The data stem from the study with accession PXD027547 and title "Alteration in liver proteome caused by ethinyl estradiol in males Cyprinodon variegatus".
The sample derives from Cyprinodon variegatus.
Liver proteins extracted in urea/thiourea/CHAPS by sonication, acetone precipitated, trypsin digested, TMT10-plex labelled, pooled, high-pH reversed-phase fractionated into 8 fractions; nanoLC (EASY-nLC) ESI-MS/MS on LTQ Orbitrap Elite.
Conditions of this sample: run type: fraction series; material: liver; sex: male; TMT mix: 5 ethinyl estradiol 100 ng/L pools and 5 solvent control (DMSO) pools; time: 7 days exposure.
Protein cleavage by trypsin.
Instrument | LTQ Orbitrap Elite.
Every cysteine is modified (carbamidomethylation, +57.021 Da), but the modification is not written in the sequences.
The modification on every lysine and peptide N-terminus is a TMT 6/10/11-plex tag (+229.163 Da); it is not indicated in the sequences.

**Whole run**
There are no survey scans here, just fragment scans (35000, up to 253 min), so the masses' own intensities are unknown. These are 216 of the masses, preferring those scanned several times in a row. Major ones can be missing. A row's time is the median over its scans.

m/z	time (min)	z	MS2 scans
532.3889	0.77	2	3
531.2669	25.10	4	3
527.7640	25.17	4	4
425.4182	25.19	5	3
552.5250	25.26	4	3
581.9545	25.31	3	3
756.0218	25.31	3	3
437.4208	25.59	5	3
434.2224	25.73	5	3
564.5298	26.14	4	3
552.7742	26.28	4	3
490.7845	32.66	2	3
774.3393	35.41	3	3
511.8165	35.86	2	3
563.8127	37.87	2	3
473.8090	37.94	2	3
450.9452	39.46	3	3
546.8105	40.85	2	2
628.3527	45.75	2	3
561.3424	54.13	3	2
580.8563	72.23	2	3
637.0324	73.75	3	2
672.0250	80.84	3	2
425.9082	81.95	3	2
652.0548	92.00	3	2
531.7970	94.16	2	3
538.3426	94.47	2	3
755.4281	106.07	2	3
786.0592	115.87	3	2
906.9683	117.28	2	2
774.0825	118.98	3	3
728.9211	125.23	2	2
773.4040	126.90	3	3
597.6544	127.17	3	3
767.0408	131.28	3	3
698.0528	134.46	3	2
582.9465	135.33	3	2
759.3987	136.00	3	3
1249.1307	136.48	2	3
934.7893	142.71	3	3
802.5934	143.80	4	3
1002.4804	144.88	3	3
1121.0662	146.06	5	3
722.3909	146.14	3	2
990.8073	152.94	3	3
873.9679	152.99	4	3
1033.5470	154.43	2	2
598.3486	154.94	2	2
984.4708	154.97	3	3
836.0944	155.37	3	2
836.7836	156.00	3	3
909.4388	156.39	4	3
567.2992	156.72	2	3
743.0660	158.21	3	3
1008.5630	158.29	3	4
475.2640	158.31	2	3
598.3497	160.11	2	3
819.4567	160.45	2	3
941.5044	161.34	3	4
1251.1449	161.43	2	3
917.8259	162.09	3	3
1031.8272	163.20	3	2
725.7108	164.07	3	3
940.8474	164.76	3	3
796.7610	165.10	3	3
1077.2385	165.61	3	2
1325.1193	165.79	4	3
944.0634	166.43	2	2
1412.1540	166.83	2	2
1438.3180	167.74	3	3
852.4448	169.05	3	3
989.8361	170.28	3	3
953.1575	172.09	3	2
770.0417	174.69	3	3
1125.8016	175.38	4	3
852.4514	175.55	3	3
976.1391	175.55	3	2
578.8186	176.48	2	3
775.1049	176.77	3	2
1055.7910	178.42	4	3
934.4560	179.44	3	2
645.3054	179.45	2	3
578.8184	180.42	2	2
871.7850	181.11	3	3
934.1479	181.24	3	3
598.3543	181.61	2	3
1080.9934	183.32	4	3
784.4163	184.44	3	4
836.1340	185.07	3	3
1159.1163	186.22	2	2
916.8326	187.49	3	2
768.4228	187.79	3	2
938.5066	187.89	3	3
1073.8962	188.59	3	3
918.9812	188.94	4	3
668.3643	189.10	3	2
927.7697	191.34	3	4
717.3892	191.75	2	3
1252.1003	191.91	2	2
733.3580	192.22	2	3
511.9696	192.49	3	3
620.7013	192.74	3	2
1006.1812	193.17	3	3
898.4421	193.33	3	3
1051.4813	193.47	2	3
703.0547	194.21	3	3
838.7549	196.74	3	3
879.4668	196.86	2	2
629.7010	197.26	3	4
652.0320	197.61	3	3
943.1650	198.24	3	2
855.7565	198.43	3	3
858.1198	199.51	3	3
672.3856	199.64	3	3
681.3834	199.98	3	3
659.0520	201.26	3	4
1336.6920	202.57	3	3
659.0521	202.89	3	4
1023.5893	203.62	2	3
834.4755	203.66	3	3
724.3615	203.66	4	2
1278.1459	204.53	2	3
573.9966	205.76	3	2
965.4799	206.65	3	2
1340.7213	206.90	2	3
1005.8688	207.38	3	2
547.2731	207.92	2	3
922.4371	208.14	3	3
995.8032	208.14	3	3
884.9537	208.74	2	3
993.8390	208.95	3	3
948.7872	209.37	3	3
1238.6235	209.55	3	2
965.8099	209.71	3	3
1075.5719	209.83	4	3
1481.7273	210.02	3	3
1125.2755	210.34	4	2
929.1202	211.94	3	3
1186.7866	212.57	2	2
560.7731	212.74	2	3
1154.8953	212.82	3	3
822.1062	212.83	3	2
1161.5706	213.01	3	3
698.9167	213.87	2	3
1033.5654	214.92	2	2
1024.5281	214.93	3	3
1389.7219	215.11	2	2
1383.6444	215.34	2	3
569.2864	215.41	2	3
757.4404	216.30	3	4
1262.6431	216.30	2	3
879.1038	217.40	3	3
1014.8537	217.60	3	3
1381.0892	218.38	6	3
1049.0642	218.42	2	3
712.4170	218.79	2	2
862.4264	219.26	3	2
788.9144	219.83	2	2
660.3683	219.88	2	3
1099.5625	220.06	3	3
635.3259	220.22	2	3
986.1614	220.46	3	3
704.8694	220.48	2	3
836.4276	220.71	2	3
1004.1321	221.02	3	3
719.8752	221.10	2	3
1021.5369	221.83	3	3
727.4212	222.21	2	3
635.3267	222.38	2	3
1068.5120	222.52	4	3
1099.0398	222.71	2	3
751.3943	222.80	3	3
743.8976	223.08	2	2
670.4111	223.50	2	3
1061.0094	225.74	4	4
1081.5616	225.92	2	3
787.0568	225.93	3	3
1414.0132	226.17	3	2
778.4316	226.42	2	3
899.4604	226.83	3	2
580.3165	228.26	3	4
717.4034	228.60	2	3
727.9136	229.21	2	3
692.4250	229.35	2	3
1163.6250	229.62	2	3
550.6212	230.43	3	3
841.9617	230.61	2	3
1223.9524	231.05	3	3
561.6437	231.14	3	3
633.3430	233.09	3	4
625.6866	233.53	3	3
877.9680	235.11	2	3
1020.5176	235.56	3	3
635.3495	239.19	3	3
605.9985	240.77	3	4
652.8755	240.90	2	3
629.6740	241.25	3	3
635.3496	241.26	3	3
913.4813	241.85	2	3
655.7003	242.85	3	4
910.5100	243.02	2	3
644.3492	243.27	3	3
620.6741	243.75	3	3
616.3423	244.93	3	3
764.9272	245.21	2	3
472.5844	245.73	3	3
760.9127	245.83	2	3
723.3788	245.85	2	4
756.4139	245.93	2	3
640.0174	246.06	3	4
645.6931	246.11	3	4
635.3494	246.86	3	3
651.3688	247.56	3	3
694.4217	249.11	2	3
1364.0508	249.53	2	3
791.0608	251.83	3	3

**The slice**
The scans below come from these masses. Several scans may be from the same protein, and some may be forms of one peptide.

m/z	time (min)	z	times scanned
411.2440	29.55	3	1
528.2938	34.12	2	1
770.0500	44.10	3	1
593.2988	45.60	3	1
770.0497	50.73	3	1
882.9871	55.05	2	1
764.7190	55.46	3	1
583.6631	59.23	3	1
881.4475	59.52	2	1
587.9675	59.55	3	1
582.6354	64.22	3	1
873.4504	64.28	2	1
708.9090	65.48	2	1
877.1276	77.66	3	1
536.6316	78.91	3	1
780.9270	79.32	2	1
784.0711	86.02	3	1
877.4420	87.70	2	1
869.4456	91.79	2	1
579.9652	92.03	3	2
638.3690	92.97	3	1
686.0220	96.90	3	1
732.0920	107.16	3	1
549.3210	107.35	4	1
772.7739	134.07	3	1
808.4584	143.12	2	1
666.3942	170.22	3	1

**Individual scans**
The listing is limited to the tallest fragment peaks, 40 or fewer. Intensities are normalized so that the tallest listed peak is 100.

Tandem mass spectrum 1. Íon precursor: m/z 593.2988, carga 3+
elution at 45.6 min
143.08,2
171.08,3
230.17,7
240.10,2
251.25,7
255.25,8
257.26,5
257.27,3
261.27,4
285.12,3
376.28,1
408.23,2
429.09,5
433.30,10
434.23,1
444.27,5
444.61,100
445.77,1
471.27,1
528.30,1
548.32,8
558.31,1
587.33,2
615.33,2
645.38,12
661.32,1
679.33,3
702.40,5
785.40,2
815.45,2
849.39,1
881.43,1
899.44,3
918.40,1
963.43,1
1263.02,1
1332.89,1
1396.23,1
Assignments: y1+ +K (376.28) | y2+ +G (433.30) | y3+ +D (548.32) | y4+ +P (645.38) | y5+ +G (702.40) | y6+ +P[+15.9949] (815.45) | y6++ (408.23) | b2+ +GM[+15.9949] (434.23) | b5+ +TGS (679.33) | b7+ +P[+15.9949]G (849.39) | b8+ +N (963.43) | b3-CH4SO+ (471.27) | b4-CH4SO+ (528.30) | b5-CH4SO+ (615.33) | b5-H2O+ (661.32) | b7-CH4SO+ (785.40) | b8-CH4SO+ (899.44) | int P[+15.9949]GN (285.12) | whole tag (230.17)
Sequence: GM[+15.9949]TGSP[+15.9949]GNP[+15.9949]GPDGK
Reliability: likely, 75%
Protein: Collagen, type I, alpha 1a (A0A3Q2CSU4), if the peptide is right

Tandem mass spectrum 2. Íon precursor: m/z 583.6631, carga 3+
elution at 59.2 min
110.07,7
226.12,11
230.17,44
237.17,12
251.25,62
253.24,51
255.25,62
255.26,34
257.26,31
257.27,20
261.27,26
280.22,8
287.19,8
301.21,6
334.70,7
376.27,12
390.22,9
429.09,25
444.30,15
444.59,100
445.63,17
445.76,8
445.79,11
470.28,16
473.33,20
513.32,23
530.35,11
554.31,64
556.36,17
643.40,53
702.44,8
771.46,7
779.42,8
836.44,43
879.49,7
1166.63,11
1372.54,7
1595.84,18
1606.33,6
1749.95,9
Assignments: y1+ +K (376.27) | y2+ +P (473.33) | y2++ (237.17) | y3+ +G (530.35) | y4+ +P[+15.9949] (643.40) | y6+ +GA (771.46) | b1+ +G (287.19) | b4+ +PP[+15.9949]G (554.31) | b6+ +PQ (779.42) | b7+ +G (836.44) | y3-NH3+ (513.32) | whole tag (230.17)
Sequence: GPP[+15.9949]GPQGAAGAP[+15.9949]GPK
Reliability: likely, 70%
Protein: Collagen, type I, alpha 1a (A0A3Q2CSU4), if the peptide is right

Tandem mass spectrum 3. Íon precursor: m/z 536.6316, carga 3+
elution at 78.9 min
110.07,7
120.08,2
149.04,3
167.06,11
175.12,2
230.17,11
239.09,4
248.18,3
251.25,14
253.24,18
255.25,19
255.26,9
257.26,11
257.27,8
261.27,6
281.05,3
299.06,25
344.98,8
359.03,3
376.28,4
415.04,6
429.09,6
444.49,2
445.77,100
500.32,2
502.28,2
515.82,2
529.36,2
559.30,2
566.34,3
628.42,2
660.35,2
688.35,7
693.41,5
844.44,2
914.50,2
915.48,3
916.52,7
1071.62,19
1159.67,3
Assignments: y1+ +K (376.28) | y4+ +P[+15.9949]GF (693.41) | b3+ +GNT (502.28) | b4+ +G (559.30) | b5+ +E (688.35) | b7+ +VG (844.44) | b8+ +A (915.48) | a5+ (660.35) | immonium F (120.08) | whole tag (230.17)
Sequence: GNTGEVGAP[+15.9949]GFK
Reliability: toss-up, 40%
Protein: Collagen, type I, alpha 1a (A0A3Q2CSU4), if the peptide is right

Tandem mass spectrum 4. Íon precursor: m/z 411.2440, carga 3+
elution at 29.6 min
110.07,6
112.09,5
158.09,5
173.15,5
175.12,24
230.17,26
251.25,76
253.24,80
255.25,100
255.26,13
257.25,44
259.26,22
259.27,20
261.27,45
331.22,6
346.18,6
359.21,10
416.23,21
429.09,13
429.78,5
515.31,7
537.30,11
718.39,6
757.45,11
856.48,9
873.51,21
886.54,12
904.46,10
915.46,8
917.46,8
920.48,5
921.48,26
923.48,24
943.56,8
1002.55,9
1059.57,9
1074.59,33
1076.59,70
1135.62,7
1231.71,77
Assignments: y1+ +R (175.12) | y3+ +GN (346.18) | y6+ +GP[+15.9949]K (873.51) | b1+ +E (359.21) | b2+ +G (416.23) | b4+ +P[+15.9949]K (886.54) | b5+ +G (943.56) | y1-NH3+ (158.09) | y6-NH3+ (856.48) | a1+ (331.22) | p+ (1231.71) | immonium R-NH3 (112.09) | whole tag (230.17)
Sequence: EGP[+15.9949]KGNR
Reliability: toss-up, 40%
Protein: Collagen, type I, alpha 1a (A0A3Q2CSU4), if the peptide is right

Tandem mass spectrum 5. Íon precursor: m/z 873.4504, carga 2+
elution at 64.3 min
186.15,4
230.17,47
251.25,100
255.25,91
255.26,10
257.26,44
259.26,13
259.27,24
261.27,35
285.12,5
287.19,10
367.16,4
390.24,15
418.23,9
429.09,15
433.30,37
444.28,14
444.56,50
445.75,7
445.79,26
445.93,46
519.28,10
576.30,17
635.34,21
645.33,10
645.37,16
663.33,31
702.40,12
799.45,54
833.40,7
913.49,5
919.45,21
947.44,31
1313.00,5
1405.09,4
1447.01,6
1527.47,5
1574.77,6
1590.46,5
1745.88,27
Assignments: y2+ +GK (433.30) | y4+ +PD (645.37) | y5+ +G (702.40) | y6+ +P (799.45) | y7+ +N (913.49) | b1+ +G (287.19) | b2+ +M (418.23) | b3+ +T (519.28) | b4+ +G (576.30) | b5+ +S (663.33) | b7+ +P[+15.9949]G (833.40) | b8+ +N (947.44) | a2+ (390.24) | a5+ (635.34) | a8+ (919.45) | p+ (1745.88) | int P[+15.9949]GN (285.12) | int PGPD (367.16) | whole tag (230.17)
Sequence: GMTGSP[+15.9949]GNPGPDGK
Reliability: near certain, 99%
Protein: Collagen, type I, alpha 1a (A0A3Q2CSU4)

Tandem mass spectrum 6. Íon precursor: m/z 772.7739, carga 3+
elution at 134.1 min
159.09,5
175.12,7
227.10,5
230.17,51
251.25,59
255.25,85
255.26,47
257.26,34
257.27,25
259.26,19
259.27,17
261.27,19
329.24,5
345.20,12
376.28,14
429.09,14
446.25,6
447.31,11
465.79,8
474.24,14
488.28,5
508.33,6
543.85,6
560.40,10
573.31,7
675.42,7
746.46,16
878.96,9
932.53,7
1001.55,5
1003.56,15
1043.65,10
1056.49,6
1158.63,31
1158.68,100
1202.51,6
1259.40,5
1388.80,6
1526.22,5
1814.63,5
Assignments: y1+ +K (376.28) | y2+ +A (447.31) | y3+ +L (560.40) | y4+ +D (675.42) | y5+ +A (746.46) | y6+ +W (932.53) | y8+ +PE (1158.63) | b1+ +D (345.20) | b2+ +E (474.24) | b3+ +V (573.31) | b4++ +K (465.79) | b5+ +L (1043.65) | b6+ +D (1158.68) | b11++ (878.96) | a2+ (446.25) | immonium W (159.09) | whole tag (230.17)
Sequence: DEVKLDPEWADLAK
Reliability: near certain, 99%
Protein: Methylmalonyl-CoA mutase, mitochondrial (A0A3Q2CXV4)

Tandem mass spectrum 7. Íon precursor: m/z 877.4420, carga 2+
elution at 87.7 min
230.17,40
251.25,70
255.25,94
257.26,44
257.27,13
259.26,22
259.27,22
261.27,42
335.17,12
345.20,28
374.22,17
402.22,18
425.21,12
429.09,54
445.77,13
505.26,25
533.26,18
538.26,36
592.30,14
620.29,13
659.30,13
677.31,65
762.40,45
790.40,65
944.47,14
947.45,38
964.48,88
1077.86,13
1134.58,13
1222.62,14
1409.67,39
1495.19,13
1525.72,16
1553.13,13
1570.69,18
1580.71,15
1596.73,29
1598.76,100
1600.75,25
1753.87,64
Assignments: y10+ (964.48) | b1+ +D (345.20) | b2+ +G (402.22) | b3+ +M (533.26) | b4+ +S (620.29) | b5+ +G (677.31) | b6+ +L (790.40) | b8+ +PG (944.47) | y4-NH3+ (425.21) | y5-NH3+ (538.26) | y10-NH3+ (947.45) | b5-H2O+ (659.30) | a2+ (374.22) | a3+ (505.26) | a4+ (592.30) | a6+ (762.40) | p+ (1753.87) | whole tag (230.17)
Sequence: DGMSGLPGPTGP[+15.9949]P[+15.9949]GPR
Reliability: toss-up, 50%
Close rivals: DGMSGLPGP[+15.9949]TGPP[+15.9949]GPR (long shot, 10%); DGMSGLP[+15.9949]GPTGPP[+15.9949]GPR (long shot, 5%); DGMSGLPGPTGPP[+15.9949]GP[+15.9949]R (long shot, 5%)
Protein: Collagen, type I, alpha 1a (A0A3Q2CSU4), if the peptide is right

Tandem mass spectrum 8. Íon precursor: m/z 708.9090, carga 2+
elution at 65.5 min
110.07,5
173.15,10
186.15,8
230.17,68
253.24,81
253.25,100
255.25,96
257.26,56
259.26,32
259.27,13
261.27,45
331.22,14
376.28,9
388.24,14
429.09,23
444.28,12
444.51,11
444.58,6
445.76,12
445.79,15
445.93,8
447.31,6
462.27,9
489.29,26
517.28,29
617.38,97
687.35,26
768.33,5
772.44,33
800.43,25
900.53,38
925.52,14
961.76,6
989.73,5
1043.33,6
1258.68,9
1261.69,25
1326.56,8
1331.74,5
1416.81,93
Assignments: y1+ +K (376.28) | y2+ +A (447.31) | y4+ +P[+15.9949]G (617.38) | y7+ +P[+15.9949]GL (900.53) | b1+ +T (331.22) | b2+ +G (388.24) | b3+ +E (517.28) | b5+ +P[+15.9949]G (687.35) | b6+ +L (800.43) | a3+ (489.29) | a6+ (772.44) | p+ (1416.81) | whole tag (230.17)
Sequence: TGEP[+15.9949]GLP[+15.9949]GAK
Reliability: likely, 75%
Protein: Collagen, type I, alpha 1a (A0A3Q2CSU4), if the peptide is right

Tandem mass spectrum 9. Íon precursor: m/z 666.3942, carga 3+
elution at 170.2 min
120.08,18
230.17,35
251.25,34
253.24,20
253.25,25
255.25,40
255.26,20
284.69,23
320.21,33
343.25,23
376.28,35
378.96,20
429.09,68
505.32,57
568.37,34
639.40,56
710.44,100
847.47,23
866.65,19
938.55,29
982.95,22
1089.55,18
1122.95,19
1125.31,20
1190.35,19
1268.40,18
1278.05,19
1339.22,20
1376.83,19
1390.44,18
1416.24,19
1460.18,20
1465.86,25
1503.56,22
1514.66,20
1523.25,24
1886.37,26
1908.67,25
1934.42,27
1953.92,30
Assignments: y1+ +K (376.28) | y2+ +E (505.32) | y5+ +DNI (847.47) | b1+ +I (343.25) | b3+ +PQ (568.37) | b4+ +A (639.40) | b5+ +A (710.44) | b7+ +VE (938.55) | whole tag (230.17)
Sequence: IPQAAVEVIDNIEK
Reliability: near certain, 99%
Protein: Methylmalonyl-CoA mutase, mitochondrial (A0A3Q2CXV4)

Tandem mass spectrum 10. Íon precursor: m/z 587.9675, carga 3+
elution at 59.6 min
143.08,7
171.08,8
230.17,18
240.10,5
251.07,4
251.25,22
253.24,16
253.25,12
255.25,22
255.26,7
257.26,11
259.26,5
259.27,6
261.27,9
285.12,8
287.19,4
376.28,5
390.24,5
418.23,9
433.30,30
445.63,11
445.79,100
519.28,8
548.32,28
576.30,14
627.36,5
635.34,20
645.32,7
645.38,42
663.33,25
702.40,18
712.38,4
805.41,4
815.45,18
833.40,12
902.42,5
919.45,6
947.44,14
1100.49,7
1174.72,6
Relative to scan 5, this peptide measures about 15.99 Da heavier. The peaks in common include that scan's b3+, b4+, b5+, b7+, b8+, y2+, y4+ and y5+. Shifted by that mass: that scan's y6+ to 815.45.
Assignments: y1+ +K (376.28) | y2+ +G (433.30) | y3+ +D (548.32) | y4+ +P (645.38) | y5+ +G (702.40) | y6+ +P[+15.9949] (815.45) | b1+ +G (287.19) | b2+ +M (418.23) | b3+ +T (519.28) | b4+ +G (576.30) | b5+ +S (663.33) | b7+ +P[+15.9949]G (833.40) | b8+ +N (947.44) | y4-H2O+ (627.36) | b5-H2O+ (645.32) | b10-NH3+ (1100.49) | a2+ (390.24) | a5+ (635.34) | a7+ (805.41) | a8+ (919.45) | int P[+15.9949]G-CO (143.08) | int P[+15.9949]G (171.08) | int P[+15.9949]GN (285.12) | whole tag (230.17)
Sequence: GMTGSP[+15.9949]GNP[+15.9949]GPDGK
Reliability: likely, 75%
Protein: Collagen, type I, alpha 1a (A0A3Q2CSU4), if the peptide is right

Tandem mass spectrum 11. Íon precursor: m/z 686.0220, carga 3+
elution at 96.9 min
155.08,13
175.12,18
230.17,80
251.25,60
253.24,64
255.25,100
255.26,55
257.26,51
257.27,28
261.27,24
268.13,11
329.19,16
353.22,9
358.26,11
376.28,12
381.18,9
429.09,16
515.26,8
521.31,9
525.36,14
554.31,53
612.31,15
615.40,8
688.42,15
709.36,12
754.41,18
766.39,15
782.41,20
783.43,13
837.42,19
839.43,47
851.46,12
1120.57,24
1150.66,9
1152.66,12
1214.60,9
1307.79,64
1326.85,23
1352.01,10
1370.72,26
Assignments: y1+ +R (175.12) | y3+ +PG (329.19) | y5+ +GE (515.26) | y6+ +P (612.31) | y7+ +P (709.36) | y8+ +G (766.39) | y9+ +A (837.42) | y12+ +P[+15.9949]GL (1120.57) | b4+ (554.31) | b6+ +PM (782.41) | b7+ +G (839.43) | a6+ (754.41) | int PP[+15.9949]G (268.13) | int PPGE (381.18) | whole tag (230.17)
Sequence: GPP[+15.9949]GPMGPP[+15.9949]GLAGPPGEPGR
Reliability: likely, 65%
Protein: Collagen, type I, alpha 1a (A0A3Q2CSU4), if the peptide is right

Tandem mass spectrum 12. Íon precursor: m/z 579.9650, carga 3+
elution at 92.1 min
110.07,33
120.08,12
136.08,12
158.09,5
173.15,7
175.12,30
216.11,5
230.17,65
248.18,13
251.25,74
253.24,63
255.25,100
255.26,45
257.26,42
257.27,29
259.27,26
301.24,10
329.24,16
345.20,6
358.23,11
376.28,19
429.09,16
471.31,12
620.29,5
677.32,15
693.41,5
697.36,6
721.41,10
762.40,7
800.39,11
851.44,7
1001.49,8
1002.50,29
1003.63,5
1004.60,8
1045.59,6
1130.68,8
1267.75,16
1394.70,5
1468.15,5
Assignments: y1+ +R (175.12) | y7+ (697.36) | y9+ +GP (851.44) | b1+ +D (345.20) | b4+ +GMS (620.29) | b5+ +G (677.32) | y1-NH3+ (158.09) | whole tag (230.17)
Sequence: DGMSGLPGPTGPP[+15.9949]GPR
Reliability: long shot, 35%
Protein: Collagen, type I, alpha 1a (A0A3Q2CSU4), if the peptide is right

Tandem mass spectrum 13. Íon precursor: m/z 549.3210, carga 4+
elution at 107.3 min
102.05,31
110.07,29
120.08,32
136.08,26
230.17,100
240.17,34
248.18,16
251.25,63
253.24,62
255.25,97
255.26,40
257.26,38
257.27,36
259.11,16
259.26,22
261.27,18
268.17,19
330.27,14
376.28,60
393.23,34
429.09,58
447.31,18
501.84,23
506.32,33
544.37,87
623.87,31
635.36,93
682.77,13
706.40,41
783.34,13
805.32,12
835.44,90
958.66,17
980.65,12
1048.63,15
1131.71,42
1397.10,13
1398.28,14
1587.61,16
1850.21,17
Assignments: y1+ +K (376.28) | y2+ +A (447.31) | y3+ +P (544.37) | y5++ +TK (501.84) | y6+ +E (1131.71) | y7++ +D (623.87) | b1+ +Y (393.23) | b2+ +L (506.32) | b3+ +E (635.36) | b4+ +A (706.40) | b5+ +E (835.44) | immonium E (102.05) | immonium Y (136.08) | whole tag (230.17)
Sequence: YLEAELDETKPAK
Reliability: near certain, 99%
Protein: NADH dehydrogenase [ubiquinone] 1 alpha subcomplex subunit 9, mitochondrial (A0A3Q2CG46)

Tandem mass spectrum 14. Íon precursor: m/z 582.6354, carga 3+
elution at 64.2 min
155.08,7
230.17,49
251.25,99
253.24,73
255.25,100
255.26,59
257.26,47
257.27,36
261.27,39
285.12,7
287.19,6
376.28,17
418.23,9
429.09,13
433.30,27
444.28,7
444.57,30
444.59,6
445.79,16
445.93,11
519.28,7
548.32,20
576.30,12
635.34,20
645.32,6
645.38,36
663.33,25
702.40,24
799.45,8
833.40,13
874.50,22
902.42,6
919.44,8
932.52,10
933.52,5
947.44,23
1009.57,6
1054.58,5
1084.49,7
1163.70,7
Same neutral mass as scan 5, at another charge and at about the same time. Recurring here: that scan's b4+, b5+, b7+, b8+, y2+, y4+, y5+ and y6+.
Assignments: y1+ +K (376.28) | y2+ +G (433.30) | y3+ +D (548.32) | y4+ +P (645.38) | y5+ +G (702.40) | y6+ +P (799.45) | b1+ +G (287.19) | b2+ +M (418.23) | b3+ +T (519.28) | b4+ +G (576.30) | b5+ +S (663.33) | b7+ +P[+15.9949]G (833.40) | b8+ +N (947.44) | b5-H2O+ (645.32) | b10-NH3+ (1084.49) | a5+ (635.34) | a8+ (919.44) | int P[+15.9949]GN (285.12) | whole tag (230.17)
Sequence: GMTGSP[+15.9949]GNPGPDGK
Reliability: near certain, 99%
Protein: Collagen, type I, alpha 1a (A0A3Q2CSU4)

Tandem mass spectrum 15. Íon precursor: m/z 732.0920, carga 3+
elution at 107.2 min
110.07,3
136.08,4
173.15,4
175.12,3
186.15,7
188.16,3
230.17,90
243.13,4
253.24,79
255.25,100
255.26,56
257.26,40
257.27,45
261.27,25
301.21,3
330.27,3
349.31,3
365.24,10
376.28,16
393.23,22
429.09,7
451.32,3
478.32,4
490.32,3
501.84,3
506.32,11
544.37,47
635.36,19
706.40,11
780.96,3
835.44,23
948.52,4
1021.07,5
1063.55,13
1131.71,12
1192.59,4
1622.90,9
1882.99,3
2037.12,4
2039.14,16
The same neutral mass as scan 13, at another charge and at about the same time. Shared peaks include scan 13's b2+, b3+, b4+, b5+, y1+, y3+, y5++ and y6+.
Assignments: y1+ +K (376.28) | y3+ +PA (544.37) | y4++ +K (451.32) | y5++ +T (501.84) | y6+ +E (1131.71) | b1+ +Y (393.23) | b2+ +L (506.32) | b3+ +E (635.36) | b4+ +A (706.40) | b5+ +E (835.44) | b6+ +L (948.52) | b7+ +D (1063.55) | b8+ +E (1192.59) | a1+ (365.24) | a2+ (478.32) | immonium Y (136.08) | whole tag (230.17)
Sequence: YLEAELDETKPAK
Reliability: near certain, 99%
Protein: NADH dehydrogenase [ubiquinone] 1 alpha subcomplex subunit 9, mitochondrial (A0A3Q2CG46)

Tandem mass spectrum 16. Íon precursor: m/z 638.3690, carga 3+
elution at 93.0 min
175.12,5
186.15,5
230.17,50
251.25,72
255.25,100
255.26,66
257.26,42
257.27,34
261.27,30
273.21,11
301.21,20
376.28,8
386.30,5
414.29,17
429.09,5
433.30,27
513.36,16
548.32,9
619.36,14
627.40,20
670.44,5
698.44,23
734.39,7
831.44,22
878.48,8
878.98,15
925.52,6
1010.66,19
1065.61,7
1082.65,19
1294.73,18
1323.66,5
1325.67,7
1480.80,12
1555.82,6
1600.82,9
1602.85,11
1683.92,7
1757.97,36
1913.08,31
Assignments: y1+ +K (376.28) | y2+ +G (433.30) | y3+ +N[+0.9840] (548.32) | y4+ +A (619.36) | y5+ +D (734.39) | y6+ +P (831.44) | b1+ +A (301.21) | b2+ +I (414.29) | b3+ +V (513.36) | b4+ +N (627.40) | b5+ +A (698.44) | b8+ +IRD (1082.65) | b10+ +PD (1294.73) | b12+ +AN[+0.9840] (1480.80) | a1+ (273.21) | a2+ (386.30) | a5+ (670.44) | p+ (1913.08) | whole tag (230.17)
Sequence: AIVNAIRDPDAN[+0.9840]GK
Reliability: near certain, 99%
Protein: NADH dehydrogenase [ubiquinone] 1 alpha subcomplex subunit 9, mitochondrial (A0A3Q2CG46)

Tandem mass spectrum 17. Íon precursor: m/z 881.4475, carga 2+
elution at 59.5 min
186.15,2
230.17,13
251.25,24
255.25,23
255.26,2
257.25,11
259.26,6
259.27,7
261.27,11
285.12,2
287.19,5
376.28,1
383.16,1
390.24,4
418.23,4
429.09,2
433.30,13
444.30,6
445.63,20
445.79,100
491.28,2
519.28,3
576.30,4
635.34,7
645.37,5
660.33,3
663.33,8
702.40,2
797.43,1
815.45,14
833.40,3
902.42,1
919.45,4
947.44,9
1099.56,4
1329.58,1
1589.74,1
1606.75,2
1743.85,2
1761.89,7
Compared with scan 5, the neutral mass is about 15.99 Da heavier. Recurring here: scan 5's b3+, b4+, b5+, b7+, b8+, y2+, y4+ and y5+. Moved by the same mass: that scan's y6+ to 815.45.
Assignments: y1+ +K (376.28) | y2+ +G (433.30) | y4+ +PD (645.37) | y5+ +G (702.40) | y6+ +P[+15.9949] (815.45) | y9+ +P[+15.9949]GN (1099.56) | b1+ +G (287.19) | b2+ +M (418.23) | b3+ +T (519.28) | b4+ +G (576.30) | b5+ +S (663.33) | b7+ +P[+15.9949]G (833.40) | b8+ +N (947.44) | y6-H2O+ (797.43) | a2+ (390.24) | a3+ (491.28) | a5+ (635.34) | a8+ (919.45) | p+ (1761.89) | int P[+15.9949]GN (285.12) | int P[+15.9949]GPD (383.16) | whole tag (230.17)
Sequence: GMTGSP[+15.9949]GNP[+15.9949]GPDGK
Reliability: likely, 75%
Protein: Collagen, type I, alpha 1a (A0A3Q2CSU4), if the peptide is right

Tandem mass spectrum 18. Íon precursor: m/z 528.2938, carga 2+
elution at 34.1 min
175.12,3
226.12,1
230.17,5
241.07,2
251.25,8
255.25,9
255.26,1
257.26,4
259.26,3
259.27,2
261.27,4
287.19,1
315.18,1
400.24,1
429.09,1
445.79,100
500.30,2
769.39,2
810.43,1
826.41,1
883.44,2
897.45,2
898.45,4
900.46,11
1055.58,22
Assignments: y1+ +R (175.12) | y8+ (769.39) | b1+ +G (287.19) | b7+ (810.43) | p+ (1055.58) | whole tag (230.17)
Sequence: GPSGPQGAR
Reliability: very likely, 90%
Protein: Collagen, type I, alpha 1a (A0A3Q2CSU4)

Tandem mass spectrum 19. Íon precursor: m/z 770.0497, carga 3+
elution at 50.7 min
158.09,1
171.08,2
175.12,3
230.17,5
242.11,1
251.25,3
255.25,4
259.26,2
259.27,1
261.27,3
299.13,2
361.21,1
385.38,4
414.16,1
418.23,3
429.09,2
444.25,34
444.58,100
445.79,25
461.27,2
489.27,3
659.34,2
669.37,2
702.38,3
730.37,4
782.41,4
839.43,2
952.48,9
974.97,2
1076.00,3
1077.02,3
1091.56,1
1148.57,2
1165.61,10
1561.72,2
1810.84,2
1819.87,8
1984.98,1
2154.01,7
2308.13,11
Assignments: y1+ +R (175.12) | y7+ (669.37) | y8+ +P[+15.9949] (782.41) | y9+ +G (839.43) | y10+ +P[+15.9949] (952.48) | y12+ +GR (1165.61) | y19+ (1819.87) | b1+ +M (361.21) | b2+ +G (418.23) | b3+ +A (489.27) | b5+ +P[+15.9949]G (659.34) | b6+ +A (730.37) | y1-NH3+ (158.09) | y11-NH3+ (1091.56) | a3+ (461.27) | a6+ (702.38) | p+ (2308.13) | int GAP[+15.9949] (242.11) | int P[+15.9949]GQ (299.13) | int P[+15.9949]GQD (414.16) | whole tag (230.17)
Sequence: MGAP[+15.9949]GAP[+15.9949]GQDGRP[+15.9949]GP[+15.9949]P[+15.9949]GPVGAR
Reliability: likely, 65%
Protein: Collagen, type I, alpha 1a (A0A3Q2CSU4), if the peptide is right

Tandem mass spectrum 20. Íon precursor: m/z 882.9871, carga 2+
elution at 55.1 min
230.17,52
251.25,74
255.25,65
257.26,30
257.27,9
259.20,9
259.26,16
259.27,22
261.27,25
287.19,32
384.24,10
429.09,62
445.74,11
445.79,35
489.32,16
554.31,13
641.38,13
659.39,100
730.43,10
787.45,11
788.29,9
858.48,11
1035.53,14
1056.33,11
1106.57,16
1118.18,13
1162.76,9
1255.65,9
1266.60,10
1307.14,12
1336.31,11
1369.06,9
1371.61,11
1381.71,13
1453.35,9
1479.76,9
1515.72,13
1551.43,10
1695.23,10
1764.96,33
Assignments: y2+ +P[+15.9949]K (489.32) | y4+ +P[+15.9949]G (659.39) | y5+ +A (730.43) | y6+ +G (787.45) | y7+ +A (858.48) | y13+ (1381.71) | b1+ +G (287.19) | b2+ +P (384.24) | b4+ +P[+15.9949]G (554.31) | b10+ (1035.53) | b11+ +A (1106.57) | y4-H2O+ (641.38) | a1+ (259.20) | p+ (1764.96) | whole tag (230.17)
Sequence: GPP[+15.9949]GPQGAAGAP[+15.9949]GP[+15.9949]K
Reliability: likely, 75%
Protein: Collagen, type I, alpha 1a (A0A3Q2CSU4), if the peptide is right

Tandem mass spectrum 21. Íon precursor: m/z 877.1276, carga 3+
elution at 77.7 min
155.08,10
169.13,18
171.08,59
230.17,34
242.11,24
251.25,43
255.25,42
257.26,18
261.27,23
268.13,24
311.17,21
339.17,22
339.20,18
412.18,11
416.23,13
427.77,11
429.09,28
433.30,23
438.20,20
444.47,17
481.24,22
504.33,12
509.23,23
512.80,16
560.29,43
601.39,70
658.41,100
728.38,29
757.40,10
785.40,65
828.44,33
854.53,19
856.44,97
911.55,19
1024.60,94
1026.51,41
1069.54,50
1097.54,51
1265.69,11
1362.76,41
Assignments: y2+ +GK (433.30) | y3+ +A (504.33) | y4+ +P (601.39) | y5+ +G (658.41) | y7+ +PV (854.53) | y7++ (427.77) | y8+ +G (911.55) | y9+ +P[+15.9949] (1024.60) | y9++ (512.80) | y12+ +P[+15.9949]GA (1265.69) | y13+ +P (1362.76) | b2+ +GE (416.23) | b4+ +SG (560.29) | b6+ +PA (728.38) | b7+ +G (785.40) | b8+ +A (856.44) | b10+ +P[+15.9949]G (1026.51) | b11+ +A (1097.54) | a7+ (757.40) | a8+ (828.44) | a11+ (1069.54) | int GP (155.08) | int P[+15.9949]G (171.08) | int SGP (242.11) | int P[+15.9949]GP (268.13) | int GPVG (311.17) | int AP[+15.9949]GP (339.17) | int P[+15.9949]GAP[+15.9949]G (412.18) | int P[+15.9949]GPP[+15.9949]G (438.20) | int P[+15.9949]GAP[+15.9949]GP (509.23) | whole tag (230.17)
Sequence: GESGPAGAP[+15.9949]GAP[+15.9949]GPP[+15.9949]GAP[+15.9949]GPVGPAGK
Reliability: likely, 70%
Protein: Collagen, type I, alpha 1a (A0A3Q2CSU4), if the peptide is right

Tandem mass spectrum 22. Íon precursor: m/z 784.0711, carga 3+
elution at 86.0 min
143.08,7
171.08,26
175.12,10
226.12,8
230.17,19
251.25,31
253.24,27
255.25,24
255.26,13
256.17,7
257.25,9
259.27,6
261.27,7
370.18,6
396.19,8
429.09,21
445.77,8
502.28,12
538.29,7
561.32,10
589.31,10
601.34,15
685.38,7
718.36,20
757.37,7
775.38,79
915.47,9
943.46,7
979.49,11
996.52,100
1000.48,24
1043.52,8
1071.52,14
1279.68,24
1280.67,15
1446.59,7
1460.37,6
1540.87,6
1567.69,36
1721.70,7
Assignments: y1+ +R (175.12) | y6+ (601.34) | y10+ (996.52) | y13+ +P[+15.9949]GI (1279.68) | b4+ (502.28) | b5+ +S (589.31) | b6+ +E (718.36) | b7+ +G (775.38) | b9+ +PA (943.46) | b10+ +G (1000.48) | b11+ +A (1071.52) | y10-NH3+ (979.49) | b7-H2O+ (757.37) | a5+ (561.32) | a9+ (915.47) | a11+ (1043.52) | int P[+15.9949]G-CO (143.08) | int P[+15.9949]G (171.08) | int PQ (226.12) | int P[+15.9949]GPQ (396.19) | whole tag (230.17)
Sequence: GSAGSEGPAGAP[+15.9949]GIP[+15.9949]GPQGIAGQR
Reliability: long shot, 35%
Protein: Collagen, type I, alpha 1a (A0A3Q2CSU4), if the peptide is right

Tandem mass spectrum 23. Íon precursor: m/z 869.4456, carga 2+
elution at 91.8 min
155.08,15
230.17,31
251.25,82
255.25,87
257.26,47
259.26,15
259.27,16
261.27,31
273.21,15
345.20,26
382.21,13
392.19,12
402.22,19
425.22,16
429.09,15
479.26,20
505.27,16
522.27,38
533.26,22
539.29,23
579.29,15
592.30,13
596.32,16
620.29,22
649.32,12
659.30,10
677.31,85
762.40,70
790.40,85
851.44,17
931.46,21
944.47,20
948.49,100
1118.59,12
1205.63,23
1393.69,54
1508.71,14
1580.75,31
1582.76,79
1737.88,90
Assignments: y5+ (539.29) | y6+ +G (596.32) | y9+ +GPT (851.44) | y10+ +P (948.49) | y12+ +GL (1118.59) | y13+ +S (1205.63) | y15+ +GM (1393.69) | b1+ +D (345.20) | b2+ +G (402.22) | b3+ +M (533.26) | b4+ +S (620.29) | b5+ +G (677.31) | b6+ +L (790.40) | b8+ +PG (944.47) | y4-NH3+ (425.22) | y5-NH3+ (522.27) | y6-NH3+ (579.29) | y10-NH3+ (931.46) | b5-H2O+ (659.30) | a3+ (505.27) | a4+ (592.30) | a5+ (649.32) | a6+ (762.40) | p+ (1737.88) | int PG (155.08) | whole tag (230.17)
Sequence: DGMSGLPGPTGPP[+15.9949]GPR
Reliability: likely, 65%
Protein: Collagen, type I, alpha 1a (A0A3Q2CSU4), if the peptide is right

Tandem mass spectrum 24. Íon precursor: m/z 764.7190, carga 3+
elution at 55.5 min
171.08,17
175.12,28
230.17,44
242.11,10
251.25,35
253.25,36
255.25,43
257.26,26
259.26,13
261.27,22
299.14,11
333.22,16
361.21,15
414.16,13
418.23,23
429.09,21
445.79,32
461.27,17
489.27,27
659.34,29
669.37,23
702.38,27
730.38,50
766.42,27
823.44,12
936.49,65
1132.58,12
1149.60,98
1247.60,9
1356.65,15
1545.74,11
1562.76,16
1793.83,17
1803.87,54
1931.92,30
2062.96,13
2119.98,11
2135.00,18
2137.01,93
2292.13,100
Assignments: y1+ +R (175.12) | y7+ (669.37) | y8+ +P (766.42) | y9+ +G (823.44) | y10+ +P[+15.9949] (936.49) | y12+ +GR (1149.60) | y16+ (1562.76) | y19+ +P[+15.9949]GA (1803.87) | y21+ +GA (1931.92) | b1+ +M (361.21) | b2+ +G (418.23) | b3+ +A (489.27) | b5+ +P[+15.9949]G (659.34) | b6+ +A (730.38) | b12+ (1356.65) | b17+ (1793.83) | y12-NH3+ (1132.58) | y13-NH3+ (1247.60) | y16-NH3+ (1545.74) | a1+ (333.22) | a3+ (461.27) | a6+ (702.38) | p+ (2292.13) | int P[+15.9949]G (171.08) | int GAP[+15.9949] (242.11) | int P[+15.9949]GQ (299.14) | int P[+15.9949]GQD (414.16) | whole tag (230.17)
Sequence: MGAP[+15.9949]GAP[+15.9949]GQDGRP[+15.9949]GPP[+15.9949]GPVGAR
Reliability: likely, 70%
Protein: Collagen, type I, alpha 1a (A0A3Q2CSU4), if the peptide is right

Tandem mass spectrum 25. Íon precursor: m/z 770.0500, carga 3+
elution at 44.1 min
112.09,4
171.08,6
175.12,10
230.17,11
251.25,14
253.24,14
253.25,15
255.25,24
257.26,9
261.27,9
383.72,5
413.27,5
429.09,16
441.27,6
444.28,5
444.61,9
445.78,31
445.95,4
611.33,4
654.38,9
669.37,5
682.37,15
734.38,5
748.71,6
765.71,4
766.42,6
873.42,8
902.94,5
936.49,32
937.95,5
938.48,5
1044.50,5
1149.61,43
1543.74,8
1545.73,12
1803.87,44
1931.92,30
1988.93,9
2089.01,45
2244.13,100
Assignments: y1+ +R (175.12) | y7+ (669.37) | y8+ +P (766.42) | y8++ (383.72) | y10+ +P[+15.9949]G (936.49) | y12+ +GR (1149.61) | y19+ (1803.87) | y20++ +A (937.95) | y21+ +G (1931.92) | b9+ (1044.50) | y16-NH3+ (1545.73) | b3-CH4SO+ (441.27) | b5-CH4SO+ (611.33) | b6-CH4SO+ (682.37) | b19-NH3+ (1988.93) | p-CH4SO+++ (748.71) | immonium R-NH3 (112.09) | whole tag (230.17)
Sequence: M[+15.9949]GAP[+15.9949]GAP[+15.9949]GQDGRP[+15.9949]GPP[+15.9949]GPVGAR
Reliability: long shot, 35%
Protein: Collagen, type I, alpha 1a (A0A3Q2CSU4), if the peptide is right

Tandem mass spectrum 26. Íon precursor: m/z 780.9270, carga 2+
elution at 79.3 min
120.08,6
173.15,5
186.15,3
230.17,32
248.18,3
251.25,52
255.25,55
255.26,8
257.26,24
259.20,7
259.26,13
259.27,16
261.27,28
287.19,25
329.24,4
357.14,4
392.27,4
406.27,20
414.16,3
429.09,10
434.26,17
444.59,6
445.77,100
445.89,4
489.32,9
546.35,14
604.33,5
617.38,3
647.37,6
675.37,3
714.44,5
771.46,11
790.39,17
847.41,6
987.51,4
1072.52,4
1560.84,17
Assignments: y2+ +P[+15.9949]K (489.32) | y3+ +G (546.35) | y4+ +A (617.38) | y5+ +P (714.44) | y6+ +G (771.46) | b1+ +G (287.19) | b2+ +F (434.26) | b4+ +P[+15.9949]G (604.33) | b5+ +A (675.37) | b6+ +D (790.39) | b7+ +G (847.41) | b10+ +PAG (1072.52) | a1+ (259.20) | a2+ (406.27) | a5+ (647.37) | p+ (1560.84) | int P[+15.9949]GAD (357.14) | int P[+15.9949]GADG (414.16) | immonium F (120.08) | whole tag (230.17)
Sequence: GFP[+15.9949]GADGPAGP[+15.9949]K
Reliability: likely, 75%
Protein: Collagen, type I, alpha 1a (A0A3Q2CSU4), if the peptide is right

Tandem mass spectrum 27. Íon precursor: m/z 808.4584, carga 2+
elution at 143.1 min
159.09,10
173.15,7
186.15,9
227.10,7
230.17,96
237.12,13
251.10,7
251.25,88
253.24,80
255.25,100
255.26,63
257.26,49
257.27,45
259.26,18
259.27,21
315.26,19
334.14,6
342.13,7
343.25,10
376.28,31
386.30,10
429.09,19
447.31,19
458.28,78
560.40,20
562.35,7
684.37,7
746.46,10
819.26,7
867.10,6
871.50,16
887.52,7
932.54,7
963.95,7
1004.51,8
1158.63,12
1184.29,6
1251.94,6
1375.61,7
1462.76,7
Against scan 6, this peptide measures about 700.40 Da lighter. Recurring here: scan 6's y1+, y2+, y3+, y5+, y6+ and y8+. Shifted by that mass: scan 6's b5+ to 343.25 (b1+ here), b6+ to 458.28 (b2+ here).
Assignments: y1+ +K (376.28) | y2+ +A (447.31) | y3+ +L (560.40) | y5+ +AD (746.46) | y6+ +W (932.54) | y8+ +PE (1158.63) | b1+ +L (343.25) | b2+ +D (458.28) | b4+ +PE (684.37) | a1+ (315.26) | int DPE (342.13) | immonium W (159.09) | whole tag (230.17)
Sequence: LDPEWADLAK
Reliability: near certain, 99%
Protein: Methylmalonyl-CoA mutase, mitochondrial (A0A3Q2CXV4)

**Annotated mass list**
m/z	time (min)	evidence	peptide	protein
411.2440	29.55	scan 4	EGP[+15.9949]KGNR (only a guess)	Collagen, type I, alpha 1a (A0A3Q2CSU4), if the peptide is right
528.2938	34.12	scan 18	GPSGPQGAR	Collagen, type I, alpha 1a (A0A3Q2CSU4)
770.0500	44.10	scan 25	M[+15.9949]GAP[+15.9949]GAP[+15.9949]GQDGRP[+15.9949]GPP[+15.9949]GPVGAR (only a guess)	Collagen, type I, alpha 1a (A0A3Q2CSU4), if the peptide is right
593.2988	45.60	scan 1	GM[+15.9949]TGSP[+15.9949]GNP[+15.9949]GPDGK (uncertain)	Collagen, type I, alpha 1a (A0A3Q2CSU4), if the peptide is right
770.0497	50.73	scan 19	MGAP[+15.9949]GAP[+15.9949]GQDGRP[+15.9949]GP[+15.9949]P[+15.9949]GPVGAR (uncertain)	Collagen, type I, alpha 1a (A0A3Q2CSU4), if the peptide is right
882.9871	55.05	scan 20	GPP[+15.9949]GPQGAAGAP[+15.9949]GP[+15.9949]K (uncertain)	Collagen, type I, alpha 1a (A0A3Q2CSU4), if the peptide is right
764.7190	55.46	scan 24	MGAP[+15.9949]GAP[+15.9949]GQDGRP[+15.9949]GPP[+15.9949]GPVGAR (uncertain)	Collagen, type I, alpha 1a (A0A3Q2CSU4), if the peptide is right
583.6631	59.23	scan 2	GPP[+15.9949]GPQGAAGAP[+15.9949]GPK (uncertain)	Collagen, type I, alpha 1a (A0A3Q2CSU4), if the peptide is right
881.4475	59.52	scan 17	GMTGSP[+15.9949]GNP[+15.9949]GPDGK (uncertain)	Collagen, type I, alpha 1a (A0A3Q2CSU4), if the peptide is right
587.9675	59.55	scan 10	GMTGSP[+15.9949]GNP[+15.9949]GPDGK (uncertain)	Collagen, type I, alpha 1a (A0A3Q2CSU4), if the peptide is right
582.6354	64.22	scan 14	GMTGSP[+15.9949]GNPGPDGK	Collagen, type I, alpha 1a (A0A3Q2CSU4)
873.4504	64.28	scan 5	GMTGSP[+15.9949]GNPGPDGK	Collagen, type I, alpha 1a (A0A3Q2CSU4)
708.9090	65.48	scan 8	TGEP[+15.9949]GLP[+15.9949]GAK (uncertain)	Collagen, type I, alpha 1a (A0A3Q2CSU4), if the peptide is right
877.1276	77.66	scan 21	GESGPAGAP[+15.9949]GAP[+15.9949]GPP[+15.9949]GAP[+15.9949]GPVGPAGK (uncertain)	Collagen, type I, alpha 1a (A0A3Q2CSU4), if the peptide is right
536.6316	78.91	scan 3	GNTGEVGAP[+15.9949]GFK (only a guess)	Collagen, type I, alpha 1a (A0A3Q2CSU4), if the peptide is right
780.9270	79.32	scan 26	GFP[+15.9949]GADGPAGP[+15.9949]K (uncertain)	Collagen, type I, alpha 1a (A0A3Q2CSU4), if the peptide is right
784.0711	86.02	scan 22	GSAGSEGPAGAP[+15.9949]GIP[+15.9949]GPQGIAGQR (only a guess)	Collagen, type I, alpha 1a (A0A3Q2CSU4), if the peptide is right
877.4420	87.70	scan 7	DGMSGLPGPTGP[+15.9949]P[+15.9949]GPR (only a guess)	Collagen, type I, alpha 1a (A0A3Q2CSU4), if the peptide is right
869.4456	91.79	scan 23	DGMSGLPGPTGPP[+15.9949]GPR (uncertain)	Collagen, type I, alpha 1a (A0A3Q2CSU4), if the peptide is right
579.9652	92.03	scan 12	DGMSGLPGPTGPP[+15.9949]GPR (only a guess)	Collagen, type I, alpha 1a (A0A3Q2CSU4), if the peptide is right
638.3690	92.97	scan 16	AIVNAIRDPDAN[+0.9840]GK	NADH dehydrogenase [ubiquinone] 1 alpha subcomplex subunit 9, mitochondrial (A0A3Q2CG46)
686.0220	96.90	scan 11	GPP[+15.9949]GPMGPP[+15.9949]GLAGPPGEPGR (uncertain)	Collagen, type I, alpha 1a (A0A3Q2CSU4), if the peptide is right
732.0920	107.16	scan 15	YLEAELDETKPAK	NADH dehydrogenase [ubiquinone] 1 alpha subcomplex subunit 9, mitochondrial (A0A3Q2CG46)
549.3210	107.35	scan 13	YLEAELDETKPAK	NADH dehydrogenase [ubiquinone] 1 alpha subcomplex subunit 9, mitochondrial (A0A3Q2CG46)
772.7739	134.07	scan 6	DEVKLDPEWADLAK	Methylmalonyl-CoA mutase, mitochondrial (A0A3Q2CXV4)
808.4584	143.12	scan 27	LDPEWADLAK	Methylmalonyl-CoA mutase, mitochondrial (A0A3Q2CXV4)
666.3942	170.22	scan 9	IPQAAVEVIDNIEK	Methylmalonyl-CoA mutase, mitochondrial (A0A3Q2CXV4)

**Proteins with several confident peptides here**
- Scans 5, 14 and 18: 2 peptides of Collagen, type I, alpha 1a (A0A3Q2CSU4). These scans cover residues 229-237 and 523-536 of its 1445 residues. Scans 1, 2, 3, 4, 7, 8, 10, 11, 12, 17, 19, 20, 21, 22, 23, 24, 25 and 26 may belong here too.
- Scans 6, 9 and 27: 3 peptides of Methylmalonyl-CoA mutase, mitochondrial (A0A3Q2CXV4). These scans cover residues 39-52 and 732-745 of its 754 residues.
- Scans 13, 15 and 16: 2 peptides of NADH dehydrogenase [ubiquinone] 1 alpha subcomplex subunit 9, mitochondrial (A0A3Q2CG46). These scans cover residues 251-264 and 364-376 of its 380 residues.